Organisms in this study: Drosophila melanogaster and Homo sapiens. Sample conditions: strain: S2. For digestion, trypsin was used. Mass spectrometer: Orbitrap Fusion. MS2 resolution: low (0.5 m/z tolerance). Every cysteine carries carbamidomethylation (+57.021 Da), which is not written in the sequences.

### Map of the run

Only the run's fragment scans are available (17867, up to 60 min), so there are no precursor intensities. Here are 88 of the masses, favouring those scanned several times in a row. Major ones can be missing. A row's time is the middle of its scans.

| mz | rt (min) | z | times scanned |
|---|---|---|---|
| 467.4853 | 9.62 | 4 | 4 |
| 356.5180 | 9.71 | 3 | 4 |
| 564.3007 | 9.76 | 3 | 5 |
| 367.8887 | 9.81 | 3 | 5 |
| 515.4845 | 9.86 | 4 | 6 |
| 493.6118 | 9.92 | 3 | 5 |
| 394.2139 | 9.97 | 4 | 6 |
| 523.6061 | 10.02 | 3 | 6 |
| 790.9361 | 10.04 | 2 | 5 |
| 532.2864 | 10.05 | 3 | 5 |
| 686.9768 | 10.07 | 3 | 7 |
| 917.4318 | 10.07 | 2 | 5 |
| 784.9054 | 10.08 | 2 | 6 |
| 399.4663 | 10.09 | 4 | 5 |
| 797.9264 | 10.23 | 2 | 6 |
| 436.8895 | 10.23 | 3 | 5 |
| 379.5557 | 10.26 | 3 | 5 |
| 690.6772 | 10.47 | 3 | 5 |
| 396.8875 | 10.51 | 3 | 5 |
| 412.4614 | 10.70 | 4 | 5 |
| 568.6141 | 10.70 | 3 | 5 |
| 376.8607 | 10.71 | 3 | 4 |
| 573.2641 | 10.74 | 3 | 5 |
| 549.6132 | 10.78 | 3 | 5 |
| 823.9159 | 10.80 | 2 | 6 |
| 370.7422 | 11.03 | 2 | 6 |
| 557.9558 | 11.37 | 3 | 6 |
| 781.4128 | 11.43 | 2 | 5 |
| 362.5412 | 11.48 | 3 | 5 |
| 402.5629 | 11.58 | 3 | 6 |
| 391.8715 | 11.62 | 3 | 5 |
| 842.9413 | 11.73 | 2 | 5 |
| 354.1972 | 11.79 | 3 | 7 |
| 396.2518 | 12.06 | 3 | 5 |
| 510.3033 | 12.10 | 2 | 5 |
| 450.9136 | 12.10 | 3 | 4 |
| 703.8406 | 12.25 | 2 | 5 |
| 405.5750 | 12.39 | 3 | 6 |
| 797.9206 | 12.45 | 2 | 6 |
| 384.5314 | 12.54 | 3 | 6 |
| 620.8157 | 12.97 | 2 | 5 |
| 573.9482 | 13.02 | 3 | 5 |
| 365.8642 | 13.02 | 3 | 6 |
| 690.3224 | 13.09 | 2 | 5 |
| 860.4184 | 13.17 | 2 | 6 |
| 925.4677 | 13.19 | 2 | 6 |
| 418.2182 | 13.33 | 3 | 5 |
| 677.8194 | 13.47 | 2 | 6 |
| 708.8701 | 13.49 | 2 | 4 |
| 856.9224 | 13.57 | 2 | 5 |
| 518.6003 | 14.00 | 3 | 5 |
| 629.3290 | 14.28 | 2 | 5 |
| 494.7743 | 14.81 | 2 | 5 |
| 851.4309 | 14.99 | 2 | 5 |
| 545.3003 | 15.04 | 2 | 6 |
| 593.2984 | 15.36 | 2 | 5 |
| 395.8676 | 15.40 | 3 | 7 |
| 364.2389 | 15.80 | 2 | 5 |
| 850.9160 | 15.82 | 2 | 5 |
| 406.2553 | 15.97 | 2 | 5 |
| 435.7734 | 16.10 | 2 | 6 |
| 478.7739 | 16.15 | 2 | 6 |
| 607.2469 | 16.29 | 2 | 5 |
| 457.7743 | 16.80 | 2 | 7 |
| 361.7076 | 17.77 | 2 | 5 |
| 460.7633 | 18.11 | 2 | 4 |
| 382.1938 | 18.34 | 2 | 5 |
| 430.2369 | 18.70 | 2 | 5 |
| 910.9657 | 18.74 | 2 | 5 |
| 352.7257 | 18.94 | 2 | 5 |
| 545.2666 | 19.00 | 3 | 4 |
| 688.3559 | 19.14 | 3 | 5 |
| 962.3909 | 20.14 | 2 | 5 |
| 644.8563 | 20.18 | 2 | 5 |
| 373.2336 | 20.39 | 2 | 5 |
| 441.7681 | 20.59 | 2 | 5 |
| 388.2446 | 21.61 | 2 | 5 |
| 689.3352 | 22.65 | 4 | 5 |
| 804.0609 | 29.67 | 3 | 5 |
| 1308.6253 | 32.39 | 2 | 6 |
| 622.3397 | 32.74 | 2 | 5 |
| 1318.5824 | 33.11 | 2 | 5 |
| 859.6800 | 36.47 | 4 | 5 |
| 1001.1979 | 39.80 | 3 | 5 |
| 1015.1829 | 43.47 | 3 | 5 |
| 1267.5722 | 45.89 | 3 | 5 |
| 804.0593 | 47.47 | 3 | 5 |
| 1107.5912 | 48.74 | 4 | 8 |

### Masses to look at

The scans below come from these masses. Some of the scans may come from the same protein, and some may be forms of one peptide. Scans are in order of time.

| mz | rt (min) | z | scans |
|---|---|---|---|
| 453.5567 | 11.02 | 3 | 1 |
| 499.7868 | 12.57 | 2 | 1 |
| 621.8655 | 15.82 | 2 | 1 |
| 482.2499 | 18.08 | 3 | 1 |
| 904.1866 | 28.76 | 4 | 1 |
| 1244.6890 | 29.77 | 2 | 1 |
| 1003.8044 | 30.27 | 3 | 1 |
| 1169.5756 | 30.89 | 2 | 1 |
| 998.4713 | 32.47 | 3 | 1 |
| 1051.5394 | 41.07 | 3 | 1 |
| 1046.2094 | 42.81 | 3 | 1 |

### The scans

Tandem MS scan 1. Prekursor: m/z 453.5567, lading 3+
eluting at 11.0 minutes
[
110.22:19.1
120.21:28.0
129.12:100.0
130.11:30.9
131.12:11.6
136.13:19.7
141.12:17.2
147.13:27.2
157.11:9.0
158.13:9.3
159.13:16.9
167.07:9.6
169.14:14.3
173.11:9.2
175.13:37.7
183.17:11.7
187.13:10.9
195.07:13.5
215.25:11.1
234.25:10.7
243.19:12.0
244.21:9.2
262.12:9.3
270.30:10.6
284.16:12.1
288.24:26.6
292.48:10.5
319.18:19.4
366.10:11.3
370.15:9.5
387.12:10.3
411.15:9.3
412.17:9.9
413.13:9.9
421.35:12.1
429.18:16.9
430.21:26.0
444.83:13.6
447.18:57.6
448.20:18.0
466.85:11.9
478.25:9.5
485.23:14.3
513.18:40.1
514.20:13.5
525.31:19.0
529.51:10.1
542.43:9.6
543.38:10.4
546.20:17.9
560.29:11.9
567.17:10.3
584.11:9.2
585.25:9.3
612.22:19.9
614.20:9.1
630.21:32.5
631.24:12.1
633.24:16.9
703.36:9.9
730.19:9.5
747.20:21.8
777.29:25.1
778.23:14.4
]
What each peak is: y4 (447.18); b5 (513.18); y1 (175.13); b6 (612.22); y3 (319.18); y4 isotope (448.20); y5 (546.20); y6 (633.24); y4-H2O (429.18); b2 (195.07); b5 isotope (514.20); b4 (366.10); a2 (167.07); y2 (262.12)
Proposed peptides:
#1 GHGNFVNSVQGSR 99%

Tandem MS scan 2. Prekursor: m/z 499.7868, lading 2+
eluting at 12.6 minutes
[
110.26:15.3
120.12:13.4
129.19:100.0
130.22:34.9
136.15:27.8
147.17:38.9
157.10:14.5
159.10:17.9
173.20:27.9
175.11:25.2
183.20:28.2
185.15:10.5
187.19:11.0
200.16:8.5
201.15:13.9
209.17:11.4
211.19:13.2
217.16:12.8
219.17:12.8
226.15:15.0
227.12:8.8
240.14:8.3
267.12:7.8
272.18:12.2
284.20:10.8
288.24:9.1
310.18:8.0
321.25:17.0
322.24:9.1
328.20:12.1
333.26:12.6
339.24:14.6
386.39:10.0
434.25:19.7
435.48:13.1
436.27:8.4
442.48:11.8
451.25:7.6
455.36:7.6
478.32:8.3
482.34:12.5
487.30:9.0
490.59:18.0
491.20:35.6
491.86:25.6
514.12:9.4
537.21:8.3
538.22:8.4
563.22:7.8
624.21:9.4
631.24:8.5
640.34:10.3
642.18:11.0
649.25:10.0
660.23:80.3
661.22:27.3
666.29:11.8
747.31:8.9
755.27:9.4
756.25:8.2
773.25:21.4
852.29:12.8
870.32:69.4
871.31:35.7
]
What each peak is: y1-H2O (129.19); y5 (660.23); y7 (870.32); y1 (147.17); y7 isotope (871.31); prec-H2O 2+ (491.20); y5 isotope (661.22); y6 (773.25); y3 (434.25); immonium W (159.10); b3-H2O (321.25); b2 (226.15); b3 (339.24); y2 (333.26); b6 (666.29); b2-NH3 (209.17); b6-NH3 (649.25); y4 (563.22)
Proposed peptides:
#1 KPLPETWK 99%

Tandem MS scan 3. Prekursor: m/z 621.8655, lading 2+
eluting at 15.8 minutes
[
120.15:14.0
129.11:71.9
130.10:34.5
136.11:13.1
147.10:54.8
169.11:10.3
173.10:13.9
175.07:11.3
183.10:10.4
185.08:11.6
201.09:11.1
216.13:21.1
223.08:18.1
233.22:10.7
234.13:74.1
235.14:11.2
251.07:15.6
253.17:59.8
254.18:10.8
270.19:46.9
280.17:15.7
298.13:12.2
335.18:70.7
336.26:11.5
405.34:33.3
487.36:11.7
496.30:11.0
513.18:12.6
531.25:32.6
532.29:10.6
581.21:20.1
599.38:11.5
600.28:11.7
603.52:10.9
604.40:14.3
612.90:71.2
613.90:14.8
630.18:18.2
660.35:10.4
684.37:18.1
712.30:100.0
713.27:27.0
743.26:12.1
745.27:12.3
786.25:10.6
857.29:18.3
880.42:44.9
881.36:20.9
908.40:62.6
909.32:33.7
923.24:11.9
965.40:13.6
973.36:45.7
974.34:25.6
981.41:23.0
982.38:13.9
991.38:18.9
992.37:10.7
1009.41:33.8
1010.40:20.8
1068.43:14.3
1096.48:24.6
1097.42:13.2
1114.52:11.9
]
What each peak is: b6 (712.30); y2 (234.13); y1-H2O (129.11); prec-H2O 2+ (612.90); y3 (335.18); b8 (908.40); b2-NH3 (253.17); y1 (147.10); b2 (270.19); y9 (973.36); b9 (1009.41); b8 isotope (909.32); b7 2+ (405.34); y5 (531.25); b6 isotope (713.27); y9 isotope (974.34); b10 (1096.48); b9 isotope (1010.40); b5 (581.21); b9-H2O (991.38); b10 isotope (1097.42); y5-H2O (513.18); y7-H2O (745.27); y9 2+ (487.36); b9-H2O isotope (992.37); y5 isotope (532.29)
Proposed peptides:
#1 IRPLTMPVTSK 99%

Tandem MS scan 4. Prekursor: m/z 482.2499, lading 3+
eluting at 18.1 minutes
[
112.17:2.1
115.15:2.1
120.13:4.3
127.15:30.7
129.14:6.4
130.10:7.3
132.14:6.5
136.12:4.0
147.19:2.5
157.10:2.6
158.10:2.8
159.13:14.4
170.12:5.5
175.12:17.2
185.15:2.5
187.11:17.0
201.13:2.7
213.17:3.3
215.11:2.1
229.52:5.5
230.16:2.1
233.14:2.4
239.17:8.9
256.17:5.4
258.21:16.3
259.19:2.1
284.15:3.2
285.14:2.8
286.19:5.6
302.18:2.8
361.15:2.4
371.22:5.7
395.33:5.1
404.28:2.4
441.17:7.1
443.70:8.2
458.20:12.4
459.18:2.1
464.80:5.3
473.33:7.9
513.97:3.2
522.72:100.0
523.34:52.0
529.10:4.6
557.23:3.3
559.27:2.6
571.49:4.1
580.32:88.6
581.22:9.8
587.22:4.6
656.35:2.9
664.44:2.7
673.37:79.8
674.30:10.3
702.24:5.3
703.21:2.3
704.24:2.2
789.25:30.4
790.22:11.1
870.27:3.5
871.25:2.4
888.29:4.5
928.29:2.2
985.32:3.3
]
What each peak is: y9 2+ (522.72); y10 2+ (580.32); y11 2+ (673.37); y7 (789.25); y1 (175.12); a2 (258.21); immonium W (159.13); y4 (458.20); y7 isotope (790.22); y11-NH3 3+ or y11-H2O 3+ (443.70); y8 2+ (473.33); y7 2+ (395.33); immonium Y (136.12); b5 (656.35); y1-NH3 (158.10); y1-H2O (157.10); y3 (361.15); y4 isotope (459.18)
Proposed peptides:
#1 VWDVRPYAPGER 99%

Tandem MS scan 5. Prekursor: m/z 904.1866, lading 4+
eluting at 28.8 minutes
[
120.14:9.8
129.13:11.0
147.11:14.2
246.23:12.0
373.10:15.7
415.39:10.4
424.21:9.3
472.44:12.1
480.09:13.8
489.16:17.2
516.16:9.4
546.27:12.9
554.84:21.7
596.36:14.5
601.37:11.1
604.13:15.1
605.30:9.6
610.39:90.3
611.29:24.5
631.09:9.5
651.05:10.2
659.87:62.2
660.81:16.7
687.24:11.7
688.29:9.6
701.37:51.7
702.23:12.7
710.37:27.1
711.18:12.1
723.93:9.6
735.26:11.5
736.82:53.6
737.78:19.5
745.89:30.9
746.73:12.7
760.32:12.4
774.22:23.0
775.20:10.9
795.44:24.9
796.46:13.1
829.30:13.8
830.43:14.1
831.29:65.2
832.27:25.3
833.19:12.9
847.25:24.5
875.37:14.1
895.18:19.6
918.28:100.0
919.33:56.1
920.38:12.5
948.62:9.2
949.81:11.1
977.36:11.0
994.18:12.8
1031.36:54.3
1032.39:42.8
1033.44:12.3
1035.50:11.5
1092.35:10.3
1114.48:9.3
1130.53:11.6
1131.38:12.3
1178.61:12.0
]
What each peak is: y9 (918.28); b11 2+ (610.39); y8 (831.29); b12 2+ (659.87); y9 isotope (919.33); y10 (1031.36); y10 isotope (1032.39); b14 2+ (745.89); b13 2+ (710.37); y8 isotope (832.27); b15 2+ (795.44); b8 (847.25); y7 (774.22); y4 (489.16); y5 (604.13); y1 (147.11); b16 2+ (875.37); b8-H2O (829.30); b10 2+ (546.27); b7 (760.32); b22 2+ (1178.61); y11 (1130.53); b18 2+ (977.36); y7 isotope (775.20); b6 (631.09); y10 2+ (516.16); b8 2+ (424.21)
Proposed peptides:
#1 HAAHTLESPFQVTAVCFGDTGEQVISGGIDNEVK 99%

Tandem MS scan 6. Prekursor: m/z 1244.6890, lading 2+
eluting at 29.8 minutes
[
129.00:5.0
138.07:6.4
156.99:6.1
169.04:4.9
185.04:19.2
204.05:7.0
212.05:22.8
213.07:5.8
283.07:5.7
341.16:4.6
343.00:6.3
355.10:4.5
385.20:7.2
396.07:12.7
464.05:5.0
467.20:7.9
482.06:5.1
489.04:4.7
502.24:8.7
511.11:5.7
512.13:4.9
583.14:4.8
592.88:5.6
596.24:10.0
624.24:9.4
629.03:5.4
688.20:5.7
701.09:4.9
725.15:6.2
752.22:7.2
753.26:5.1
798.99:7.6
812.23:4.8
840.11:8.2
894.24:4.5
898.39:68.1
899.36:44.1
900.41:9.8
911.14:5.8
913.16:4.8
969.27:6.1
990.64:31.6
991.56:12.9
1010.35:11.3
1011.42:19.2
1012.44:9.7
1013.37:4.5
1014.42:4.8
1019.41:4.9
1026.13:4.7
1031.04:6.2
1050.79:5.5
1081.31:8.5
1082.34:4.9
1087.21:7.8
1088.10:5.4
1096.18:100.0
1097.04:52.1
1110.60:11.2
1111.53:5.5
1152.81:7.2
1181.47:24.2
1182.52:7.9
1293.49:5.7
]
What each peak is: y21 2+ (1096.18); y8 (898.39); y8 isotope (899.36); y19 2+ (990.64); y11 (1181.47); y9 (1011.42); b2 (185.04); y10 (1110.60); y9 isotope (1012.44); y4 (502.24); y11 isotope (1182.52); a2 (156.99); y6 (688.20); y10 isotope (1111.53); y1-H2O (129.00)
Proposed peptides:
#1 ALIPNPSAEEDAVAVIPLADNLKK 90%

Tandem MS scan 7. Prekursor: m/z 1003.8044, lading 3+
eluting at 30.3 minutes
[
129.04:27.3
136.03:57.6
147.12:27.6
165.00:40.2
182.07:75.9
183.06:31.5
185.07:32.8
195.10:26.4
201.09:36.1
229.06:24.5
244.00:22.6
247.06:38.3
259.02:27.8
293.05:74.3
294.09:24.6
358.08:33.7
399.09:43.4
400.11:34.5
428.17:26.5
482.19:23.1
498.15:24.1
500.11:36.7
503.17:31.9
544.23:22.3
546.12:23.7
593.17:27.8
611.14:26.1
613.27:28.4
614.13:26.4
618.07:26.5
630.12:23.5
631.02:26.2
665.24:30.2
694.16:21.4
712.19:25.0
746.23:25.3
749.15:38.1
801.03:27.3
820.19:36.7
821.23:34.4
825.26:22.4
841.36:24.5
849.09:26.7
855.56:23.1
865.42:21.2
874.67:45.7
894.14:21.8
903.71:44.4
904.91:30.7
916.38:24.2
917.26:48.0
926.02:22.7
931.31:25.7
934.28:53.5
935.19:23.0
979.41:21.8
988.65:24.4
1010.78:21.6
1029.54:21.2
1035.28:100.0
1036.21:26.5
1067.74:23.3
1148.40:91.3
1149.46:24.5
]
What each peak is: y9 (1035.28); y10 (1148.40); y8 (934.28); y8-NH3 (917.26); b17 2+ (874.67); y16 2+ (903.71); y6 (749.15); y7 (820.19); y4 (503.17); b6-H2O or b12-H2O 2+ (593.17); y5 (618.07); y9 isotope (1036.21); y3 2+ or b2 (195.10); b6 (611.14); b18 2+ (931.31); b7 (712.19); b5 (498.15); y15 2+ (855.56); y8 isotope (935.19); b7-H2O (694.16); b20-H2O 2+ (1029.54)
Proposed peptides:
#1 GHSDTITGM(ox)SLSPEGDFILTNAMDNTLR 99%

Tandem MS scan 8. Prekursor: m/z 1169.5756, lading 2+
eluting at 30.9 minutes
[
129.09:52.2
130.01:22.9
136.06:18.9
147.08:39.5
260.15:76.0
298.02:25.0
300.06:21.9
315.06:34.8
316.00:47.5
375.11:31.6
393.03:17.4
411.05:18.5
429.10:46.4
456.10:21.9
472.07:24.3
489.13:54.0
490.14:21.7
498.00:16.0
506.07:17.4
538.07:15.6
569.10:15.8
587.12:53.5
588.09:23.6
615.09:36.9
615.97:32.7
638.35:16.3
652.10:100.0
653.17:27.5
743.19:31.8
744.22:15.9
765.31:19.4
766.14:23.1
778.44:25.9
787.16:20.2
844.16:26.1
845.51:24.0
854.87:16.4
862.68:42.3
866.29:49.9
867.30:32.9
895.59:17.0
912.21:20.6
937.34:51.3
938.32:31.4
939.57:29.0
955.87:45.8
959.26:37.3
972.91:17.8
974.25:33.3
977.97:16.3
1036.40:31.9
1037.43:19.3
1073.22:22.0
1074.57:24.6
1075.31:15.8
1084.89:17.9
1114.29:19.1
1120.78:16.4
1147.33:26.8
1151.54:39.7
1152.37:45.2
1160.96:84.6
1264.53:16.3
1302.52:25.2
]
What each peak is: y5 (652.10); y2 (260.15); y4 (489.13); a5 (587.12); y8 (937.34); y7 (866.29); b4 (429.10); y16 2+ (955.87); y10 (1151.54); y1 (147.08); b8 (959.26); b5 (615.09); y7 isotope (867.30); y9 (1036.40); b6 (743.19); y3 (375.11); y8 isotope (938.32); y5 isotope (653.17); b7 (844.16); b11 (1302.52); y4-NH3 (472.07); b3 (300.06); y4 isotope (490.14); y6 (765.31); y9 isotope (1037.43); immonium Y (136.06); b4-H2O (411.05); y18 2+ (1084.89); y11 (1264.53); b6 isotope (744.22)
Proposed peptides:
#1 LGEEWKTDDIDVATLYNDLK 99%

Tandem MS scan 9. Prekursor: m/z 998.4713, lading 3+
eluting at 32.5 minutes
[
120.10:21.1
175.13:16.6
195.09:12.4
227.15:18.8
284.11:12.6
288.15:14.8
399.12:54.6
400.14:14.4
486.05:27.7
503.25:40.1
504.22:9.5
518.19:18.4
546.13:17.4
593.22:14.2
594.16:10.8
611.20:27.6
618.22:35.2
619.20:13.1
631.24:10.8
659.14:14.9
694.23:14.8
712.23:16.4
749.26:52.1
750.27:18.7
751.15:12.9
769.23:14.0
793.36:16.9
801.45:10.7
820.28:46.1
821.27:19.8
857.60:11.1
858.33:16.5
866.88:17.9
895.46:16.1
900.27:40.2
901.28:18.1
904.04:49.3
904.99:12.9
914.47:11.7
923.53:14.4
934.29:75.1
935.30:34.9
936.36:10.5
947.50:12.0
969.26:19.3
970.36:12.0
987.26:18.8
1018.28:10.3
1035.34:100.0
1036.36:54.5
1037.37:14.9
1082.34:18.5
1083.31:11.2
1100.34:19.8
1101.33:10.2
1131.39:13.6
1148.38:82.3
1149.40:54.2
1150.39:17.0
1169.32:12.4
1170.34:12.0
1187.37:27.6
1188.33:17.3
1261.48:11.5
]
Relative to scan 7, this peptide measures about 16.00 Da lighter. The peaks in common include scan 7's y4, y5, y6, y7, y8, y9, y10 and y16 2+. Shifted by that mass, divided by the ion's charge: that scan's b17 2+ to 866.88, b18 2+ to 923.53.
What each peak is: y9 (1035.34); y10 (1148.38); y8 (934.29); y9 isotope (1036.36); y10 isotope (1149.40); y6 (749.26); y16 2+ (904.04); y7 (820.28); b9 (900.27); y4 (503.25); y5 (618.22); y8 isotope (935.30); b12 (1187.37); b6 (611.20); immonium F (120.10); y7 isotope (821.27); b11 (1100.34); b10-H2O (969.26); b10 (987.26); y6 isotope (750.27); b11-H2O (1082.34); y9 2+ (518.19); b9 isotope (901.28); b17 2+ (866.88); b16 2+ (793.36); y1 (175.13); b7 (712.23); y2 (288.15); b7-H2O (694.23); b18 2+ (923.53); b6-H2O (593.22); b8 (769.23); y10-NH3 (1131.39); y5 isotope (619.20); y3 2+ or b2 (195.09); b12-H2O (1169.32); y17 2+ (947.50); b10-H2O isotope (970.36); b18-H2O 2+ (914.47); y11 (1261.48); b11-H2O isotope (1083.31); y11 2+ (631.24); b11 isotope (1101.33); y4 isotope (504.22)
Proposed peptides:
#1 GHSDTITGMSLSPEGDFILTNAMDNTLR 99%

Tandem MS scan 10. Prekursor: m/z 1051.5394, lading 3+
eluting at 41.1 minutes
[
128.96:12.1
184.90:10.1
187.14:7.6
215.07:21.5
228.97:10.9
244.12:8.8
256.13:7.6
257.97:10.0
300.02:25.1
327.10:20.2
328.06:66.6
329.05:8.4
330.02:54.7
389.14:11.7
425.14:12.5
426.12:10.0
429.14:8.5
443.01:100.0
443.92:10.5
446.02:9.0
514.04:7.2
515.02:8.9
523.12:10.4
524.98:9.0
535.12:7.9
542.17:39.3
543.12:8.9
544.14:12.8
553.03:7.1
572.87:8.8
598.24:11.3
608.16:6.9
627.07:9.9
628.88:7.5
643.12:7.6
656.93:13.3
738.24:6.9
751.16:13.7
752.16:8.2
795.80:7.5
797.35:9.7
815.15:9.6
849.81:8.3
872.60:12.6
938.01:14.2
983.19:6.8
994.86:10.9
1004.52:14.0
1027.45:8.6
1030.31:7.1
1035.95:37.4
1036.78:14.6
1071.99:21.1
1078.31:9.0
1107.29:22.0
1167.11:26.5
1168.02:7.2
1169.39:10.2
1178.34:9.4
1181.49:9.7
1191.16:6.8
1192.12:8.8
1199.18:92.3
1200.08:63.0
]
What each peak is: b4 (443.01); y23 2+ (1199.18); b3 (328.06); b5 (542.17); y19 2+ (1035.95); a3 (300.02); y21 2+ (1107.29); y20 2+ (1071.99); y17 2+ (938.01); b4-H2O (425.14); y1-H2O (128.96); y5-H2O (598.24); b2 (228.97); b4 isotope (443.92); b5 isotope (543.12); y4 2+ (244.12); y7 2+ (429.14); y14 2+ (795.80); y11 2+ (628.88); b7-H2O (738.24)
Proposed peptides:
#1 (ac)-ADVDVDVPSAAPVLDGAM(ox)DINTALQEVLKK 99%

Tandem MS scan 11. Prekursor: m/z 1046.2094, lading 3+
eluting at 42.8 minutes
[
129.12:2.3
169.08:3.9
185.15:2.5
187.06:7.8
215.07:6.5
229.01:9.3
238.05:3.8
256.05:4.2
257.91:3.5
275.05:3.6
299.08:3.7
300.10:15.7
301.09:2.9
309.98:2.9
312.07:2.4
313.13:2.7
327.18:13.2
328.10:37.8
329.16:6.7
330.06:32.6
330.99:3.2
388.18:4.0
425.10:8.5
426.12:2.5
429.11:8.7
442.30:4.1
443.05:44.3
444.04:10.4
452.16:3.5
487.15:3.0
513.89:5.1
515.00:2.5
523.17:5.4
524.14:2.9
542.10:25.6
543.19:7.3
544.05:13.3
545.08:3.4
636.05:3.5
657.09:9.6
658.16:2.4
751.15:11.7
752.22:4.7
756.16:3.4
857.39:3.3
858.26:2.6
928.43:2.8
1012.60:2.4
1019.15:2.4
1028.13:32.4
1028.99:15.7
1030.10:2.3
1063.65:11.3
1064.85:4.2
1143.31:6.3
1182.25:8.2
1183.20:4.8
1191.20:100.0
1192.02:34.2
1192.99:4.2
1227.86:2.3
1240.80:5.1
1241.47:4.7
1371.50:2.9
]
Compared with scan 10, this peptide measures about 15.99 Da lighter. Shared peaks include that scan's b2, b3, b4, b5 and y7 2+. Shifted by that mass, divided by the ion's charge: scan 10's y19 2+ to 1028.13, y20 2+ to 1063.65, y23 2+ to 1191.20.
What each peak is: y23 2+ (1191.20); b4 (443.05); b3 (328.10); y19 2+ (1028.13); b5 (542.10); a3 (300.10); y20 2+ (1063.65); b4 isotope (444.04); b6 (657.09); b2 (229.01); y7 2+ (429.11); b4-H2O (425.10); y23-H2O 2+ (1182.25); b5 isotope (543.19); y24 2+ (1240.80); y3 (388.18); y2 (275.05); b7 (756.16); y7 (857.39); y4 (487.15); b3-H2O (309.98); y8 (928.43); b4-H2O isotope (426.12); b6 isotope (658.16)
Proposed peptides:
#1 (ac)-ADVDVDVPSAAPVLDGAMDINTALQEVLKK 99%

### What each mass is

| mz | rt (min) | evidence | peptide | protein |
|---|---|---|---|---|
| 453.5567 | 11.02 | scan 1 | GHGNFVNSVQGSR | U5 small nuclear ribonucleoprotein 40 kDa protein (Q9VPL0) |
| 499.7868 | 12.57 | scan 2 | KPLPETWK | blanks |
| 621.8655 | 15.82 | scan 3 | IRPLTMPVTSK | blanks |
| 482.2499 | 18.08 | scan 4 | VWDVRPYAPGER | U5 small nuclear ribonucleoprotein 40 kDa protein (Q9VPL0) |
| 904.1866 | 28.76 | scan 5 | HAAHTLESPFQVTAVCFGDTGEQVISGGIDNEVK | U5 small nuclear ribonucleoprotein 40 kDa protein (Q9VPL0) |
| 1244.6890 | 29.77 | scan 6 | ALIPNPSAEEDAVAVIPLADNLKK | blanks |
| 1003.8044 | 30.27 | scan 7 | GHSDTITGM(ox)SLSPEGDFILTNAMDNTLR | U5 small nuclear ribonucleoprotein 40 kDa protein (Q9VPL0) |
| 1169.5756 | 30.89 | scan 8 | LGEEWKTDDIDVATLYNDLK | blanks |
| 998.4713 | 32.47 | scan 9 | GHSDTITGMSLSPEGDFILTNAMDNTLR | U5 small nuclear ribonucleoprotein 40 kDa protein (Q9VPL0) |
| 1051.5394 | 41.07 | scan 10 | (ac)-ADVDVDVPSAAPVLDGAM(ox)DINTALQEVLKK | RpS12 |
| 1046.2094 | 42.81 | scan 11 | (ac)-ADVDVDVPSAAPVLDGAMDINTALQEVLKK | RpS12 |

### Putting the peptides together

- Scans 1, 4, 5, 7 and 9: 4 peptides of U5 small nuclear ribonucleoprotein 40 kDa protein (Dmel\CG3436, Q9VPL0). These scans cover residues 138-150, 174-207 and 222-261 of its 347 residues.
- Scans 2, 3, 6 and 8: 4 peptides of SD13619p (blanks, Q8MRY4). These scans cover residues 22-45, 100-110, 205-224 and 235-242 of its 314 residues.